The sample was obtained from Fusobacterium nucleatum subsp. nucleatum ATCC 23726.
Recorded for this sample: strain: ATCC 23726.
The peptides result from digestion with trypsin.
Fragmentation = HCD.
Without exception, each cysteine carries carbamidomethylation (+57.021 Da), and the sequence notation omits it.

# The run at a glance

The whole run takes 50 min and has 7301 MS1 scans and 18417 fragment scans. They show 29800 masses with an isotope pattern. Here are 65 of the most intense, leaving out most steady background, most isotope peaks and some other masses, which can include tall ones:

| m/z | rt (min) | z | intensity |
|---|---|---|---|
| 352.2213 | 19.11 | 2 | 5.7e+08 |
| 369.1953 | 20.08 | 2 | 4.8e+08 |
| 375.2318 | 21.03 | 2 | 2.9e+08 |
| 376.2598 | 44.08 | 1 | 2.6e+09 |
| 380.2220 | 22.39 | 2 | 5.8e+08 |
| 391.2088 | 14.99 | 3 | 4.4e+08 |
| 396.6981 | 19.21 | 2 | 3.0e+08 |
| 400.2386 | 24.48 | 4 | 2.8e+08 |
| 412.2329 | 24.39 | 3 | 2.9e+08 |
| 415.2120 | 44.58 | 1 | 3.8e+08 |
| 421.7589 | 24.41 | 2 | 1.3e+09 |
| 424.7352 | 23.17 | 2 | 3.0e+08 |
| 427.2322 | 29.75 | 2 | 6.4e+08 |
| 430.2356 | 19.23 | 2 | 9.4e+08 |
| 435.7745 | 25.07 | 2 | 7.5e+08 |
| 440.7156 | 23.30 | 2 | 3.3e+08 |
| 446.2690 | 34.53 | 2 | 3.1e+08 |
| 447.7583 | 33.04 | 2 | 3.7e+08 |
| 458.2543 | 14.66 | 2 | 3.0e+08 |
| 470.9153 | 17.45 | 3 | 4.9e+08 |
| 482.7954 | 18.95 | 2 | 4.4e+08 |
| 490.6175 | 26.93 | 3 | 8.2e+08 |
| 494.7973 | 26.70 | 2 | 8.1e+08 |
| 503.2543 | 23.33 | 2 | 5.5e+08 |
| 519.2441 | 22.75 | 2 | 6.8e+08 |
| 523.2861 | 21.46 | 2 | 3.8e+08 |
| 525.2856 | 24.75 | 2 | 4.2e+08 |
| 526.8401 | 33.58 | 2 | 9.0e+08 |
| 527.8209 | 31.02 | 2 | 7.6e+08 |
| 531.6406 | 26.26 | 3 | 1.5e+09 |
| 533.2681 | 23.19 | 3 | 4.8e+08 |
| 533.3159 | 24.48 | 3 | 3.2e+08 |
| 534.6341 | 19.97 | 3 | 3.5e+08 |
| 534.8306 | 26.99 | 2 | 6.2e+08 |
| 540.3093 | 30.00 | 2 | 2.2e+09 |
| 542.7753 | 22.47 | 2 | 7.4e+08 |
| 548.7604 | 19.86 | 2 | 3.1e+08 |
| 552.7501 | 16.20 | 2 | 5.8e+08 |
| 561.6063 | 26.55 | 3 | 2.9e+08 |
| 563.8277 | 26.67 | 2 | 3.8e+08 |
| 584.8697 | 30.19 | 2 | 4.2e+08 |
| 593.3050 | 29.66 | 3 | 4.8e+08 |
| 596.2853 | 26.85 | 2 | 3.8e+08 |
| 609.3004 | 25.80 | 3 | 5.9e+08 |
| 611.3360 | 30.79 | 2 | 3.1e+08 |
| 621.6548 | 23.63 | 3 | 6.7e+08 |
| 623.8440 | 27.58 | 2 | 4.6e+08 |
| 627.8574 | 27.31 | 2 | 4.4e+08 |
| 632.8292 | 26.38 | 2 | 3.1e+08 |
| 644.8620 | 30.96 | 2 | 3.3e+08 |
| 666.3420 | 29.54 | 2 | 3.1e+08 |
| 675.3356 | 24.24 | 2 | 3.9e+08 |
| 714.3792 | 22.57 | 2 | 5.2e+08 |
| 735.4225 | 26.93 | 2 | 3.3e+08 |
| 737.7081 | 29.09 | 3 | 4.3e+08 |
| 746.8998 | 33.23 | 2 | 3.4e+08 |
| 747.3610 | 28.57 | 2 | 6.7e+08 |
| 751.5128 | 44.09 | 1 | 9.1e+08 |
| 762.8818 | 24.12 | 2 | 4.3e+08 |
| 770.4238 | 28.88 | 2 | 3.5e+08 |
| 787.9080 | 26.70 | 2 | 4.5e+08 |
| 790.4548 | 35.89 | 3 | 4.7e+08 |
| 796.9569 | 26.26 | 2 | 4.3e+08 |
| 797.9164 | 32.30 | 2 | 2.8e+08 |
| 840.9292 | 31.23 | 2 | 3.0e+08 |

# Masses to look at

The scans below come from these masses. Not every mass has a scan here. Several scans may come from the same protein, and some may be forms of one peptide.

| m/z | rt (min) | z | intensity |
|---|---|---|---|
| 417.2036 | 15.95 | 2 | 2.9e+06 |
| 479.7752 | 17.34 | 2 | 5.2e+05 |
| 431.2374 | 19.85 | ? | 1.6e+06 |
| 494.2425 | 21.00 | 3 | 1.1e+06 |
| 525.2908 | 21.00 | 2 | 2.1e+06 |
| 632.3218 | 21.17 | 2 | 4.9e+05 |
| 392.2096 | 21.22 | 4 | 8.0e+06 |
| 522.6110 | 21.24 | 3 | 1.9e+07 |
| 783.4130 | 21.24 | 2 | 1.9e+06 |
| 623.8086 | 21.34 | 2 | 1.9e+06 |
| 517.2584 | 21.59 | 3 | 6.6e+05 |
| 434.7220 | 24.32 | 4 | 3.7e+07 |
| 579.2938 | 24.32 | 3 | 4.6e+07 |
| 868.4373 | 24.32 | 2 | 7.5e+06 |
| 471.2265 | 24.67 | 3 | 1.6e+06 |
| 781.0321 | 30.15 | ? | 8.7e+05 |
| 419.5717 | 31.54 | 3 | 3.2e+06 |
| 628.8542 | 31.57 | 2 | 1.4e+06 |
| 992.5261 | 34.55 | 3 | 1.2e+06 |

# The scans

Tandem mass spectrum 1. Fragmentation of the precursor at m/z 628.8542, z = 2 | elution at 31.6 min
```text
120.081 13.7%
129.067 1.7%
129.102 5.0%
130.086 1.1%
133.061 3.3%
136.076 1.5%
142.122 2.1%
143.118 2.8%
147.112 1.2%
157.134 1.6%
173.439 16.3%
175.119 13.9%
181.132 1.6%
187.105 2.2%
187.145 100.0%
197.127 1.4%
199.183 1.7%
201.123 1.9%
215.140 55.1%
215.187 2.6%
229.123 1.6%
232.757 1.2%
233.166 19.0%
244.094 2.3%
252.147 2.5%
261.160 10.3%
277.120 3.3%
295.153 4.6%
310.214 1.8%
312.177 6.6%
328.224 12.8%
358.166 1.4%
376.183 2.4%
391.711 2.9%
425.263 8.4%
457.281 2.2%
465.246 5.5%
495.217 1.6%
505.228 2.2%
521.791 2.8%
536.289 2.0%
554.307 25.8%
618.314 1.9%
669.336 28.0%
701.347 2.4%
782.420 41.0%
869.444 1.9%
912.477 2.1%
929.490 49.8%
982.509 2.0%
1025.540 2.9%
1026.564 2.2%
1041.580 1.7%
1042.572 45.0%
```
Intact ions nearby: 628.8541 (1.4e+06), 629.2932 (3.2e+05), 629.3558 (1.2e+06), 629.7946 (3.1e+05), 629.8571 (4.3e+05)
Peptide matches:
1. TILFLDEIHR, 0.99
Fragment matches: 120.081 is immonium F | 175.119 is y1 | 187.145 is a2 | 197.127 is b2-H2O | 215.140 is b2 | 233.166 is int LF-CO | 261.160 is int LF | 295.153 is y2-NH3 | 310.214 is b3-H2O | 312.177 is y2 | 328.224 is b3 | 391.711 is y6^2+ | 425.263 is y3 | 457.281 is b4-H2O | 465.246 is y7^2+ | 505.228 is int FLDE | 521.791 is y8^2+ | 536.289 is y4-H2O | 554.307 is y4 | 669.336 is y5 | 782.420 is y6 | 929.490 is y7 | 1025.540 is y8-NH3 | 1042.572 is y8

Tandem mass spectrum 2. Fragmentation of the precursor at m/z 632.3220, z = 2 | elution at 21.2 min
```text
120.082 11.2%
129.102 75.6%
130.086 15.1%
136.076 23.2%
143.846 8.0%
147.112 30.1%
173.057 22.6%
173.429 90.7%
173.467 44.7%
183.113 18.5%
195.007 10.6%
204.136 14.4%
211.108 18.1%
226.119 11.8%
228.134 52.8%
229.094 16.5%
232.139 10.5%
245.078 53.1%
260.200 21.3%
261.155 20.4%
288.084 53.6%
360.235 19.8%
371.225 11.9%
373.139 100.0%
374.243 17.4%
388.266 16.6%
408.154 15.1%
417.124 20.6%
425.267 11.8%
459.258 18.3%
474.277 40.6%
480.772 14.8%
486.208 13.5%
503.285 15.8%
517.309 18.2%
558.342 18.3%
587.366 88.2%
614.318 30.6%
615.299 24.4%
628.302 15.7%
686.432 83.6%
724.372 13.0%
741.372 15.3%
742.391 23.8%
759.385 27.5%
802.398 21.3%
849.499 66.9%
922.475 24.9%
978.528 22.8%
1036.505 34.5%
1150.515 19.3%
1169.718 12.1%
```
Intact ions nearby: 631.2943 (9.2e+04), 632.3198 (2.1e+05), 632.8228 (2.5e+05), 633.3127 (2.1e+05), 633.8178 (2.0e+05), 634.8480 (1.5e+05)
Peptide matches:
1. INNYQQELNK, 0.99
Fragment matches: 129.102 is y1-H2O | 130.086 is y1-NH3 | 136.076 is immonium Y | 147.112 is y1 | 211.108 is b2-NH3 | 228.134 is b2 | 261.155 is y2 | 374.243 is y3 | 503.285 is y4 | 614.318 is y5-NH3 | 615.299 is b5-H2O | 759.385 is y6 | 922.475 is y7 | 1036.505 is y8
Further peaks fit a co-eluting peptide: DGDEYVLNGRK/2 at m/z 633.31, with 173.057 is b2 | 288.084 is b3 | 360.235 is y3 | 417.124 is b4 | 474.277 is y4 | 587.366 is y5 | 686.432 is y6

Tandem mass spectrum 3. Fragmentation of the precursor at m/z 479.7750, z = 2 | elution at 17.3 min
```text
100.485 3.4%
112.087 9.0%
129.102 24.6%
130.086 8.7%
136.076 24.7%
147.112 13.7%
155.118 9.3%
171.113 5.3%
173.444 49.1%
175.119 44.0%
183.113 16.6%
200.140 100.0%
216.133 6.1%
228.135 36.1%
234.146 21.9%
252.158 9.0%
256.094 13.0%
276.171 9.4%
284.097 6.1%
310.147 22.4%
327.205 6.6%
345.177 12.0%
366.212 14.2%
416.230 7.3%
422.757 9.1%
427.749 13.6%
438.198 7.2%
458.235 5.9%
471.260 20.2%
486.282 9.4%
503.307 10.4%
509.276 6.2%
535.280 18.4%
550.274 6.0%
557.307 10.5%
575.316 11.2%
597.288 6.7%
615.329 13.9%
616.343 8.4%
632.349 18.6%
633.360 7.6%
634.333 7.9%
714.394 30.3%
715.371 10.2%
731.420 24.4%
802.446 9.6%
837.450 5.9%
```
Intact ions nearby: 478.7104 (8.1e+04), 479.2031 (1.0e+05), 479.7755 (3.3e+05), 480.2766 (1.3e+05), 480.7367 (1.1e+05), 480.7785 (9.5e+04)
Peptide matches:
1. NIVETARR, 0.85
Fragment matches: 112.087 is immonium R-NH3 | 175.119 is y1 | 200.140 is a2 | 228.135 is b2 | 252.158 is y4^2+ | 327.205 is b3 | 366.212 is y6^2+ | 422.757 is y7^2+ | 458.235 is int ETAR | 471.260 is precursor-NH3^2+ | 486.282 is y4-NH3 | 503.307 is y4 | 615.329 is y5-NH3 | 632.349 is y5 | 714.394 is y6-NH3 | 731.420 is y6

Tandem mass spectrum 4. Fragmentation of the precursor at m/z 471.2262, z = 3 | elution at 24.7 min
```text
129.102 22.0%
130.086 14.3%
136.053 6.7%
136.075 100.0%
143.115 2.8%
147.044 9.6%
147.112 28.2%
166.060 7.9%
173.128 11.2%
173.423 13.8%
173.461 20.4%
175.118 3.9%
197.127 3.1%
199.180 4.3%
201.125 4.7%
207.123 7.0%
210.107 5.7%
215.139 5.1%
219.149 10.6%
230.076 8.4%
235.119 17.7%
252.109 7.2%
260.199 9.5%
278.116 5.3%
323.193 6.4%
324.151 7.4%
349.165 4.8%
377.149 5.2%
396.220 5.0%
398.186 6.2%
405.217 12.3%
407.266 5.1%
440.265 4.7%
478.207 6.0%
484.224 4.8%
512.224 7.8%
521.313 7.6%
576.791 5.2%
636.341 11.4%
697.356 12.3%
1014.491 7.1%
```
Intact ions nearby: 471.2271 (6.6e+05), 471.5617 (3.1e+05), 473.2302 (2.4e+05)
Peptide matches:
1. YPHNYTDNFIK, 0.99
Fragment matches: 129.102 is y1-H2O | 130.086 is y1-NH3 | 136.075 is immonium Y | 147.112 is y1 | 207.123 is int PH-CO | 230.076 is int DN | 235.119 is int PH | 252.109 is int HN | 260.199 is y2 | 278.116 is int NY | 349.165 is int PHN | 377.149 is int DNF | 398.186 is b3 | 407.266 is y3 | 512.224 is b4 | 521.313 is y4 | 636.341 is y5 | 1014.491 is y8

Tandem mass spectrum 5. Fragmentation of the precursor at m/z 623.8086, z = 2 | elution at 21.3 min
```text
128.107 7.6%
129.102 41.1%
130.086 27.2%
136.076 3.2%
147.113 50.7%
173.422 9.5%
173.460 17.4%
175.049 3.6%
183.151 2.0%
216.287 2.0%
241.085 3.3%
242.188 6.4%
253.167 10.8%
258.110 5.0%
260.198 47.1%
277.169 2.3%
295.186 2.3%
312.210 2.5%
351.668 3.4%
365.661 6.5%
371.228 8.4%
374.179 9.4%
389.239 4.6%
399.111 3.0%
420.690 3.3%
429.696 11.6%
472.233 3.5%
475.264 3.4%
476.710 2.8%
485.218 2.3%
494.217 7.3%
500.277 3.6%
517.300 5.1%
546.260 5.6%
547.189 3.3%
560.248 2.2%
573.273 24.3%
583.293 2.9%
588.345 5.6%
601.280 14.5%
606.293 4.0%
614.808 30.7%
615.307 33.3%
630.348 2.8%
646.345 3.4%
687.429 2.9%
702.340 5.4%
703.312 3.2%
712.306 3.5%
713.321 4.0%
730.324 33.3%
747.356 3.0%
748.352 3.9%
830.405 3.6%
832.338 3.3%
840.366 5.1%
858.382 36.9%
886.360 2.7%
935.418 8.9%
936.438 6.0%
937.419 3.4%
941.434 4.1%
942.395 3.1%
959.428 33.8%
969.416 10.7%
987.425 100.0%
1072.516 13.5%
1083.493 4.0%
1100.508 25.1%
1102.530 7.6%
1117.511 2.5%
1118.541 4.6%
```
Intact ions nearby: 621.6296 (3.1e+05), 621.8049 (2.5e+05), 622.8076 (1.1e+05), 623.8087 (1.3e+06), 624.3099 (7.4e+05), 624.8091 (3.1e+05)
Peptide matches:
1. (ac)-LRCEEQELK, 0.90
Fragment matches: 128.107 is a1 | 129.102 is y1-H2O | 130.086 is y1-NH3 | 147.113 is y1 | 242.188 is y2-H2O | 258.110 is int EQ | 260.198 is y2 | 365.661 is b5^2+ | 371.228 is y3-H2O | 389.239 is y3 | 420.690 is b6-H2O^2+ | 429.696 is b6^2+ | 472.233 is b3 | 485.218 is b7-H2O^2+ | 494.217 is b7^2+ | 500.277 is y4-NH3 | 517.300 is y4 | 546.260 is y8^2+ | 601.280 is b4 | 614.808 is precursor-H2O^2+ | 615.307 is precursor-NH3^2+ | 646.345 is y5 | 712.306 is b5-H2O | 730.324 is b5 | 840.366 is b6-H2O | 858.382 is b6 | 935.418 is y7 | 959.428 is a7 | 969.416 is b7-H2O | 987.425 is b7 | 1072.516 is a8 | 1083.493 is b8-NH3 | 1100.508 is b8

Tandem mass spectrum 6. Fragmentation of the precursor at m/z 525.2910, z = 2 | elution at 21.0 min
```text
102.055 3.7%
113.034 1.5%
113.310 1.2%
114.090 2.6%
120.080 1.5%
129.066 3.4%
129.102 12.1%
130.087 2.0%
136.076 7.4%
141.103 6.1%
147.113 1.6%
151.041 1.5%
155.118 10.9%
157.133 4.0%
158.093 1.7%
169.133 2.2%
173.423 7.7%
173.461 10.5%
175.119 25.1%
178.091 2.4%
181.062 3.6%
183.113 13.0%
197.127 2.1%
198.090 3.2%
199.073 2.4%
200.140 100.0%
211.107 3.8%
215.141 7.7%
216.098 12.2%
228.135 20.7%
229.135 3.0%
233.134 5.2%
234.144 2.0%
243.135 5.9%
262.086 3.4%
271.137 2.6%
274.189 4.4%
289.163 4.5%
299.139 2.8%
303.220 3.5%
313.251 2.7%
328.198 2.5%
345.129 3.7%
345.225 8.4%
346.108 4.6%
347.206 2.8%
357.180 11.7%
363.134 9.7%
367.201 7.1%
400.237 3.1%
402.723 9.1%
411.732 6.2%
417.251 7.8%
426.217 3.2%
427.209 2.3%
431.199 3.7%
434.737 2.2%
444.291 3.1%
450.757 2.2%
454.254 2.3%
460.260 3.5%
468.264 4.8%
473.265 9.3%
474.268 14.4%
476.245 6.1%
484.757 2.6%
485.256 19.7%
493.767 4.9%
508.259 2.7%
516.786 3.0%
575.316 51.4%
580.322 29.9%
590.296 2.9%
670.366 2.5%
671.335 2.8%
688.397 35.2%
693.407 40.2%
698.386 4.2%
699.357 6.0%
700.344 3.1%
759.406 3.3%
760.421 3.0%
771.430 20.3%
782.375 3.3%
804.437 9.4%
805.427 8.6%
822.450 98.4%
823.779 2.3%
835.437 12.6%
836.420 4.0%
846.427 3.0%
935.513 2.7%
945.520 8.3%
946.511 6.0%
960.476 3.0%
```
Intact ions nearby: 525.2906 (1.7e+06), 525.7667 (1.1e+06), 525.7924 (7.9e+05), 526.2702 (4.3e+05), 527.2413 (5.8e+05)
Peptide matches:
1. NIELYNKR, 0.99
Fragment matches: 102.055 is immonium E | 136.076 is immonium Y | 158.093 is y1-NH3 | 175.119 is y1 | 200.140 is a2 | 211.107 is b2-NH3 | 215.141 is int IE-CO | 228.135 is b2 | 243.135 is int IE | 303.220 is y2 | 347.206 is y5^2+ | 357.180 is b3 | 400.237 is y3-NH3 | 402.723 is y6-H2O^2+ | 411.732 is y6^2+ | 417.251 is y3 | 468.264 is y7^2+ | 516.786 is precursor-NH3^2+ | 580.322 is y4 | 693.407 is y5 | 804.437 is y6-H2O | 805.427 is y6-NH3 | 822.450 is y6 | 935.513 is y7
Further peaks fit a co-eluting peptide: TNM(ox)ITEAVR/2 at m/z 525.77, with 216.098 is b2 | 274.189 is y2 | 345.225 is y3 | 363.134 is b3 | 474.268 is y4 | 575.316 is y5 | 688.397 is y6 | 835.437 is y7

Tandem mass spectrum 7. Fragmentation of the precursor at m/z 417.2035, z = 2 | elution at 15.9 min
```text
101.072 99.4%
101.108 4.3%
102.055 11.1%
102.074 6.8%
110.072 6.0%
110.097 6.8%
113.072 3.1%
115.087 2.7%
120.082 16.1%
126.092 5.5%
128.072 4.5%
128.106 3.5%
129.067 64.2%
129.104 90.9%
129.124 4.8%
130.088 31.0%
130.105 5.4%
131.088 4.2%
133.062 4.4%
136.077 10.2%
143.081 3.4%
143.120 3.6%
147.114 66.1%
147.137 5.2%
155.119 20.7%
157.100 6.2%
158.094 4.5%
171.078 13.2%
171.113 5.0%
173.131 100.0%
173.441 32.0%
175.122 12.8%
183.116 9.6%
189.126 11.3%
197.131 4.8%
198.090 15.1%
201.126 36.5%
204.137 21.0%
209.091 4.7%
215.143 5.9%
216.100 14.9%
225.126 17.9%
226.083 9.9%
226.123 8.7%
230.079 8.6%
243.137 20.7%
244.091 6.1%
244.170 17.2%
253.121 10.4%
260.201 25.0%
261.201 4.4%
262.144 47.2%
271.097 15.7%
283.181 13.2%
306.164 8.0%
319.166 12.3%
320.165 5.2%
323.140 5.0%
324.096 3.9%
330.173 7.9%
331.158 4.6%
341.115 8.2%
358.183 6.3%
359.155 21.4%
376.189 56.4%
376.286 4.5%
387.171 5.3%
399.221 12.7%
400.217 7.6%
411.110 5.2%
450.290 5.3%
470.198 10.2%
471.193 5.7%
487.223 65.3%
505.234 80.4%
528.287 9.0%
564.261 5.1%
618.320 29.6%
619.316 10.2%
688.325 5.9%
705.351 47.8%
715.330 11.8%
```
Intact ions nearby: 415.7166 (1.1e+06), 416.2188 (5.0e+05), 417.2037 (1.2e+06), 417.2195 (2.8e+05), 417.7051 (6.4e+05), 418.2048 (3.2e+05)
Peptide matches:
1. GASLENDK, 0.99
Fragment matches: 101.072 is a2 | 101.108 is immonium K | 102.055 is immonium E | 102.074 is a2 isotope | 129.067 is b2 | 129.104 is y1-H2O | 130.088 is y1-NH3 | 130.105 is y1-H2O isotope | 147.114 is y1 | 173.131 is int SL-CO | 183.116 is int SL-H2O | 198.090 is b3-H2O | 201.126 is int SL | 215.143 is int LE-CO | 216.100 is b3 | 225.126 is int LE-H2O | 230.079 is int ND | 243.137 is int LE | 253.121 is y4^2+ | 262.144 is y2 | 330.173 is int SLE | 358.183 is y3-H2O | 359.155 is y3-NH3 | 376.189 is y3 | 487.223 is y4-H2O | 505.234 is y4 | 618.320 is y5 | 688.325 is y6-NH3 | 705.351 is y6

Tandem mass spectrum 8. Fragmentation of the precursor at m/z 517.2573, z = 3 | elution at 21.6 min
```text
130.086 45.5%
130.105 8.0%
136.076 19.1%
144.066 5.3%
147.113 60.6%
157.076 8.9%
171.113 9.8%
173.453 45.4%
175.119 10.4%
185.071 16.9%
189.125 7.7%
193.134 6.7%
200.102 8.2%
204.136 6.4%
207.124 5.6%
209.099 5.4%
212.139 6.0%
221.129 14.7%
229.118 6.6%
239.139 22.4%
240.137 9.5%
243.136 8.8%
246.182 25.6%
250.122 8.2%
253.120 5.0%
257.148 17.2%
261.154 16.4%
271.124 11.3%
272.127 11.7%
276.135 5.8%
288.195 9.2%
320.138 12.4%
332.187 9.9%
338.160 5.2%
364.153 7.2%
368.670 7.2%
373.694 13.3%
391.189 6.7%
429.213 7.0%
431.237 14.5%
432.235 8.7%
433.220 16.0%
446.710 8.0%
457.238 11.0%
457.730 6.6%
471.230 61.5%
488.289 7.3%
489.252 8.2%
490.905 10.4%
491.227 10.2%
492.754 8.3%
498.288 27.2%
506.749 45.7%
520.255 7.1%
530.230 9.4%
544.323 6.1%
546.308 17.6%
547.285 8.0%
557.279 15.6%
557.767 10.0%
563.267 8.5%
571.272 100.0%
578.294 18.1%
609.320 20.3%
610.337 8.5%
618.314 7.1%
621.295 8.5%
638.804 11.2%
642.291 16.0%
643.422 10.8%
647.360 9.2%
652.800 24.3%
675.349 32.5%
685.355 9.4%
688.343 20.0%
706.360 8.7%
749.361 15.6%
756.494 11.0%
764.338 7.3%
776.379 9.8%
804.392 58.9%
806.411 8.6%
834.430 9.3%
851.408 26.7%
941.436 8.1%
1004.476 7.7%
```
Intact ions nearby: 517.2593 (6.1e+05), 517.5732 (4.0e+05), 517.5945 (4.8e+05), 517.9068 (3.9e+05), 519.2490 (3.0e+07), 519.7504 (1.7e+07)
Peptide matches:
1. REFIEEHAEYVK, 0.90
Fragment matches: 130.086 is y1-NH3 | 136.076 is immonium Y | 147.113 is y1 | 243.136 is int IE | 246.182 is y2 | 364.153 is int AEY | 373.694 is y6^2+ | 429.213 is y7-H2O^2+ | 433.220 is b3 | 471.230 is b7^2+ | 506.749 is b8^2+ | 546.308 is b4 | 571.272 is b9^2+ | 609.320 is y5 | 652.800 is b10^2+ | 675.349 is b5 | 688.343 is y11-H2O^2+ | 804.392 is b6 | 941.436 is b7 | 1004.476 is y8

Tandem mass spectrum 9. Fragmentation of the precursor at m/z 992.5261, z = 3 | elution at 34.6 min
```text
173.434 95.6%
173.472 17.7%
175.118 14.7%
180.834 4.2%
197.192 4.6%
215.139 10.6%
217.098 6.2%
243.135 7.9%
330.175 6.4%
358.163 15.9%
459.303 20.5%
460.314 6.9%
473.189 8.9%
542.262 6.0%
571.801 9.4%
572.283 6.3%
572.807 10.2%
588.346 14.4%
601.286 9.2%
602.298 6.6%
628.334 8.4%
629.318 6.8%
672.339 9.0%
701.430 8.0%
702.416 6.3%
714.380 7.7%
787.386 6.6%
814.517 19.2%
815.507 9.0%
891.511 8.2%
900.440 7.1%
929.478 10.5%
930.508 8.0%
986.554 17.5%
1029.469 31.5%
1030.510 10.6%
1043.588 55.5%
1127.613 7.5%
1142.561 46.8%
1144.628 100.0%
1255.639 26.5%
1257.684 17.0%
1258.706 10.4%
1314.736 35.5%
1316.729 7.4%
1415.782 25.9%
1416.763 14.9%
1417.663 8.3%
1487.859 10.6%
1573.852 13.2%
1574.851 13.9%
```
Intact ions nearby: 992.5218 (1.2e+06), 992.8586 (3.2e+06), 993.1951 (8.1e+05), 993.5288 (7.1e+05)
Peptide matches:
1. LEDLAKDDEIIFSATGITGGDLLEGVKR, 0.99
Fragment matches: 175.118 is y1 | 215.139 is a2 | 243.135 is b2 | 358.163 is b3 | 459.303 is y4 | 473.189 is int DDEI | 588.346 is y5 | 628.334 is b11^2+ | 701.430 is y6 | 814.517 is y7 | 900.440 is b8 | 986.554 is y9 | 1029.469 is b9 | 1043.588 is y10 | 1127.613 is y11-NH3 | 1142.561 is b10 | 1144.628 is y11 | 1255.639 is b11 | 1314.736 is y13 | 1415.782 is y14 | 1573.852 is y16 | 1574.851 is y16 isotope

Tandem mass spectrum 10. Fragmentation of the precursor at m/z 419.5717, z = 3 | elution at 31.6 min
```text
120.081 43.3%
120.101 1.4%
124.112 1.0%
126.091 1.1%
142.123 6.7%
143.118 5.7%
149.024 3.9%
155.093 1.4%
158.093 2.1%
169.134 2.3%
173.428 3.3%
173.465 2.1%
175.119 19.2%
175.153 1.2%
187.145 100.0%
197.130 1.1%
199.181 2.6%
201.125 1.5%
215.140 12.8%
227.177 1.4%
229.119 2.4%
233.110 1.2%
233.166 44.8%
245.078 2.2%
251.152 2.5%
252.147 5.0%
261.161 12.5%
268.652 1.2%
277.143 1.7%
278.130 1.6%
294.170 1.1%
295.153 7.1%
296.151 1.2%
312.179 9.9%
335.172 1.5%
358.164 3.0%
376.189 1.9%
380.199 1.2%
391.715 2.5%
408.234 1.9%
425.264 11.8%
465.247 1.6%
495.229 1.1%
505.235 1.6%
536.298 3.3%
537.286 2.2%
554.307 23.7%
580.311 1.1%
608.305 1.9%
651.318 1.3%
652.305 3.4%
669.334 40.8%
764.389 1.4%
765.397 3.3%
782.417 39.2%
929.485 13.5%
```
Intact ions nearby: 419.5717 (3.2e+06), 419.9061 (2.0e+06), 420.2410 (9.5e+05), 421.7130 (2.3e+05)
Same neutral mass as scan 1, in a different charge state and at about the same time. Recurring here: that scan's y2, y3, y4, y5, y6, y6^2+, y7 and y7^2+.
Peptide matches:
1. TILFLDEIHR, 0.99
Fragment matches: 120.081 is immonium F | 158.093 is y1-NH3 | 175.119 is y1 | 187.145 is a2 | 197.130 is b2-H2O | 199.181 is int IL-CO | 201.125 is int LD-CO | 215.140 is b2 | 227.177 is int IL | 229.119 is int LD | 233.166 is int LF-CO | 245.078 is int DE | 251.152 is int IH | 261.161 is int LF | 268.652 is y4-H2O^2+ | 294.170 is y2-H2O | 295.153 is y2-NH3 | 312.179 is y2 | 335.172 is y5^2+ | 358.164 is int LDE | 376.189 is int FLD | 391.715 is y6^2+ | 408.234 is y3-NH3 | 425.264 is y3 | 465.247 is y7^2+ | 505.235 is int FLDE | 536.298 is y4-H2O | 554.307 is y4 | 651.318 is y5-H2O | 652.305 is y5-NH3 | 669.334 is y5 | 765.397 is y6-NH3 | 782.417 is y6 | 929.485 is y7

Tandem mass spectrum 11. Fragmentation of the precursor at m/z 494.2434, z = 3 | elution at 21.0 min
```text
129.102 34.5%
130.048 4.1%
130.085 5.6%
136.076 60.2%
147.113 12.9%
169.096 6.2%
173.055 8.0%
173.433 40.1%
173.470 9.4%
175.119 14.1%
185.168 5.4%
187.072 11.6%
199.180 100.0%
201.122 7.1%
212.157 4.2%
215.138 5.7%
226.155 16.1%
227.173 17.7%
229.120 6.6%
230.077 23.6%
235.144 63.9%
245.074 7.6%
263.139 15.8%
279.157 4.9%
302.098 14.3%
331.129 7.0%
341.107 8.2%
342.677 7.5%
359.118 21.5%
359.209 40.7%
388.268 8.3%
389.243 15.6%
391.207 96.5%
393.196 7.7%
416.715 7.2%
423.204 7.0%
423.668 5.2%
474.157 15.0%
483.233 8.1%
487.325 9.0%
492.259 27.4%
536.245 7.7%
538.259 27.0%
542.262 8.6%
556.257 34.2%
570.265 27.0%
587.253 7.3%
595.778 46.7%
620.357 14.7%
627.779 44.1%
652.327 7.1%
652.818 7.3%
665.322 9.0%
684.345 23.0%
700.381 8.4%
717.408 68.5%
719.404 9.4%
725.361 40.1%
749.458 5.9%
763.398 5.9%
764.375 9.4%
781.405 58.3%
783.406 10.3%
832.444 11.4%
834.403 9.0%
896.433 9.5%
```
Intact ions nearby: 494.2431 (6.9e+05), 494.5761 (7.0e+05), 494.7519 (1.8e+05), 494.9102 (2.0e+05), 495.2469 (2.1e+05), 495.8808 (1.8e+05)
Peptide matches:
1. LLDGGEDPKYM(ox)AR, 0.99
Fragment matches: 136.076 is immonium Y | 175.119 is y1 | 199.180 is a2 | 227.173 is b2 | 230.077 is int DGG | 302.098 is int GED | 342.677 is y5^2+ | 359.209 is y6-CH4SO^2+ | 391.207 is y6^2+ | 393.196 is y3 | 492.259 is y4-CH4SO | 536.245 is b10-NH3^2+ | 556.257 is y4 | 570.265 is y10^2+ | 595.778 is y11-CH4SO^2+ | 620.357 is y5-CH4SO | 627.779 is y11^2+ | 684.345 is y5 | 717.408 is y6-CH4SO | 764.375 is y6-NH3 | 781.405 is y6 | 896.433 is y7

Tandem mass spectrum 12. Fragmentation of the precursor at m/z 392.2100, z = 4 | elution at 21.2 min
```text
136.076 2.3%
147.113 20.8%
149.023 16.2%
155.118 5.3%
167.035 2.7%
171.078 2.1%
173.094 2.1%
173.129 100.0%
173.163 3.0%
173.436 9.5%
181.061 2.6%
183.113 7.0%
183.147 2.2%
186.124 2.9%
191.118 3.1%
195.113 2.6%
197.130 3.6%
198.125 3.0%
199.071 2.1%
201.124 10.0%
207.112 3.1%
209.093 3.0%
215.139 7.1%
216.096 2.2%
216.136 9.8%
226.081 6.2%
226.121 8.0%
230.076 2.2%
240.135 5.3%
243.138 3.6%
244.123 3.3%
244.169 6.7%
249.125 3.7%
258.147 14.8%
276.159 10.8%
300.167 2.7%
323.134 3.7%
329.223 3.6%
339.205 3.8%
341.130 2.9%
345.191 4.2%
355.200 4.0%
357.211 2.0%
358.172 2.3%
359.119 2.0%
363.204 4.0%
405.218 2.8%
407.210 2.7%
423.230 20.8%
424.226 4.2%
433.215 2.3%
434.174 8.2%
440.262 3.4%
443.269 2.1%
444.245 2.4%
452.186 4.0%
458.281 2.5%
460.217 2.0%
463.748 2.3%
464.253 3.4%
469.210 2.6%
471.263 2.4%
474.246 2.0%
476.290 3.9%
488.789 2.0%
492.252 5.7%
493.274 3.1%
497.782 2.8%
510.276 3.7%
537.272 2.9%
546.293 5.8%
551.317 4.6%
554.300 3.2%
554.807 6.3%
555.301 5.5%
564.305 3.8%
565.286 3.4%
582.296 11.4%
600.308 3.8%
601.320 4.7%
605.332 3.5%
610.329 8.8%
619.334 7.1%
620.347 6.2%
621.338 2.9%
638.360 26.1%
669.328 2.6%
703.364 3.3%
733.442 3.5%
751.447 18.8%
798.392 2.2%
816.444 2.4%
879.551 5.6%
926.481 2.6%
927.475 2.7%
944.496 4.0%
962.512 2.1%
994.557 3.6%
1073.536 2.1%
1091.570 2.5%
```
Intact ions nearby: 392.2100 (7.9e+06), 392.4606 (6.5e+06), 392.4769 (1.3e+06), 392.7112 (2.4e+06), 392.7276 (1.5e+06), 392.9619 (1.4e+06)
Relative to scan 7, the neutral mass is about 732.42 Da heavier. The peaks in common include that scan's b3 and y1. Shifted by that mass, divided by the ion's charge: that scan's y2 to 994.557 (y8 here), y4^2+ to 619.334 (y10^2+ here).
Peptide matches:
1. GASLENDKISKFEK, 0.99
Fragment matches: 147.113 is y1 | 216.096 is b3 | 258.147 is y2-H2O | 276.159 is y2 | 345.191 is int SKF-H2O | 358.172 is int NDK | 359.119 is int END | 363.204 is int SKF | 405.218 is y3-H2O | 423.230 is y3 | 440.262 is y7^2+ | 444.245 is int DKIS | 476.290 is int ISKF | 497.782 is y8^2+ | 546.293 is y9-NH3^2+ | 551.317 is y4 | 554.807 is y9^2+ | 610.329 is y10-H2O^2+ | 619.334 is y10^2+ | 620.347 is y5-H2O | 638.360 is y5 | 751.447 is y6 | 994.557 is y8 | 1091.570 is y9-NH3

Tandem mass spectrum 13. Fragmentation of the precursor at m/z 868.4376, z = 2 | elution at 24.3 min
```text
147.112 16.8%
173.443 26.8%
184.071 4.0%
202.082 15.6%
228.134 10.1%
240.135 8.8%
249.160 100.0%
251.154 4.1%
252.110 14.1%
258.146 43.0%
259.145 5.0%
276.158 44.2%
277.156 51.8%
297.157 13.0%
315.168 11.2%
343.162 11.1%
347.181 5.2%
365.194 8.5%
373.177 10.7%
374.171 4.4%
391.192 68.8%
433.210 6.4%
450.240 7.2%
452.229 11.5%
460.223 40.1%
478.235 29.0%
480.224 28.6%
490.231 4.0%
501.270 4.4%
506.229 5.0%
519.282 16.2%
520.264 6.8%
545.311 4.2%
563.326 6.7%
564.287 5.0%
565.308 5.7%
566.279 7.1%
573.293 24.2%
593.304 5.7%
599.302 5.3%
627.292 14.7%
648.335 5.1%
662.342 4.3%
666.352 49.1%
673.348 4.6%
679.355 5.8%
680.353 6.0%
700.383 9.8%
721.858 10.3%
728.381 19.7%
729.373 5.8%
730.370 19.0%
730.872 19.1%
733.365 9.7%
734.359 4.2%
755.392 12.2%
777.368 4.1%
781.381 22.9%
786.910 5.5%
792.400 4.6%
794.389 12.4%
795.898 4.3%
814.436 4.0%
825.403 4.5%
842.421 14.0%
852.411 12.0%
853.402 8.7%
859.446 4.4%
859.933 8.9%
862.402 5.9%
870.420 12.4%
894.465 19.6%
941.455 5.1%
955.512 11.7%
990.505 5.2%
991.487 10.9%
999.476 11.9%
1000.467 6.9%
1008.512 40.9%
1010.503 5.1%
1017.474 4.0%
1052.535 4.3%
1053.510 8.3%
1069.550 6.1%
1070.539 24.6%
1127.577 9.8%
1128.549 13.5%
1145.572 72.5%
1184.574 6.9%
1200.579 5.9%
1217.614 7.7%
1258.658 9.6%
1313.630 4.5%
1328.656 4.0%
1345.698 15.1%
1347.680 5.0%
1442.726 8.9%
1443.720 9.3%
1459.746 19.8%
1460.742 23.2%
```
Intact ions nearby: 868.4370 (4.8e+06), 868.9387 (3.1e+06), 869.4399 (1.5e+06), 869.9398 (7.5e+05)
Peptide matches:
1. YINSIHNLDFKDEK, 0.99
Fragment matches: 147.112 is y1 | 202.082 is int NS | 249.160 is a2 | 251.154 is int IH | 252.110 is int HN | 258.146 is y2-H2O | 259.145 is b2-H2O | 276.158 is y2 | 277.156 is b2 | 297.157 is int INS-H2O | 315.168 is int INS | 343.162 is int NLD | 365.194 is int IHN | 373.177 is y3-H2O | 374.171 is b3-NH3 | 391.192 is y3 | 450.240 is a4 | 452.229 is int NSIH | 460.223 is b4-H2O | 478.235 is b4 | 480.224 is int HNLD | 501.270 is y4-H2O | 506.229 is int DFKD | 519.282 is y4 | 564.287 is y9-H2O^2+ | 573.293 is y9^2+ | 648.335 is y5-H2O | 666.352 is y5 | 673.348 is b11^2+ | 700.383 is a6 | 721.858 is b12-H2O^2+ | 728.381 is b6 | 730.370 is y12^2+ | 730.872 is b12^2+ | 781.381 is y6 | 786.910 is y13^2+ | 825.403 is b7-NH3 | 842.421 is b7 | 859.446 is precursor-H2O^2+ | 859.933 is precursor-NH3^2+ | 894.465 is y7 | 955.512 is b8 | 990.505 is y8-H2O | 991.487 is y8-NH3 | 1008.512 is y8 | 1052.535 is b9-H2O | 1053.510 is b9-NH3 | 1070.539 is b9 | 1127.577 is y9-H2O | 1128.549 is y9-NH3 | 1145.572 is y9 | 1200.579 is b10-NH3 | 1217.614 is b10 | 1258.658 is y10 | 1345.698 is b11 | 1442.726 is b12-H2O | 1443.720 is b12-NH3 | 1459.746 is y12 | 1460.742 is b12

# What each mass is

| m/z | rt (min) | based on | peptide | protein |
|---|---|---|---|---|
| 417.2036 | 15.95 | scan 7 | GASLENDK | glpX |
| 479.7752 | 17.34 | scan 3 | NIVETARR | Recombination factor protein RarA (D5RAA2) |
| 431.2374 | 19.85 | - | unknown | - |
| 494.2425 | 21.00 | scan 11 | LLDGGEDPKYM(ox)AR | Recombination factor protein RarA (D5RAA2) |
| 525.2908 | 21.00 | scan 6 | NIELYNKR | Recombination factor protein RarA (D5RAA2) |
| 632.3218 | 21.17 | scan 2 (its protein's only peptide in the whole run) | INNYQQELNK | TolC family protein (D5RDQ9) (rests on one peptide) |
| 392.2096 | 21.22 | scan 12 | GASLENDKISKFEK | glpX |
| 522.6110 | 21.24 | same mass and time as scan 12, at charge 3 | GASLENDKISKFEK | glpX |
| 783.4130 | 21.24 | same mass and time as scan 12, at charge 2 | GASLENDKISKFEK | glpX |
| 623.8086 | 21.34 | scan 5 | (ac)-LRCEEQELK | glpX |
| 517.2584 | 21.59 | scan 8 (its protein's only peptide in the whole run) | REFIEEHAEYVK | gyrB (rests on one peptide) |
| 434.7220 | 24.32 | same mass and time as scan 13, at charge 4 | YINSIHNLDFKDEK | glpX |
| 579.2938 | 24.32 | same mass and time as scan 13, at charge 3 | YINSIHNLDFKDEK | glpX |
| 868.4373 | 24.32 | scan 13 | YINSIHNLDFKDEK | glpX |
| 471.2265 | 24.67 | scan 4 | YPHNYTDNFIK | Recombination factor protein RarA (D5RAA2) |
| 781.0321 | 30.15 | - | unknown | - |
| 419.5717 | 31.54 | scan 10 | TILFLDEIHR | Recombination factor protein RarA (D5RAA2) |
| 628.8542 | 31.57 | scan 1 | TILFLDEIHR | Recombination factor protein RarA (D5RAA2) |
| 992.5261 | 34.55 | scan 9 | LEDLAKDDEIIFSATGITGGDLLEGVKR | glpX |

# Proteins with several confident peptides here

- Scans 1, 3, 4, 6, 10 and 11: 5 peptides of Recombination factor protein RarA (HMPREF0397_0137, D5RAA2). These scans cover residues 91-116, 265-277 and 365-375 of its 407 residues.
- Scans 5, 7, 9, 12 and 13: 5 peptides of Fructose-1,6-bisphosphatase (glpX, D5RCD7). These scans cover residues 250-272, 279-306 and 327-340 of its 346 residues.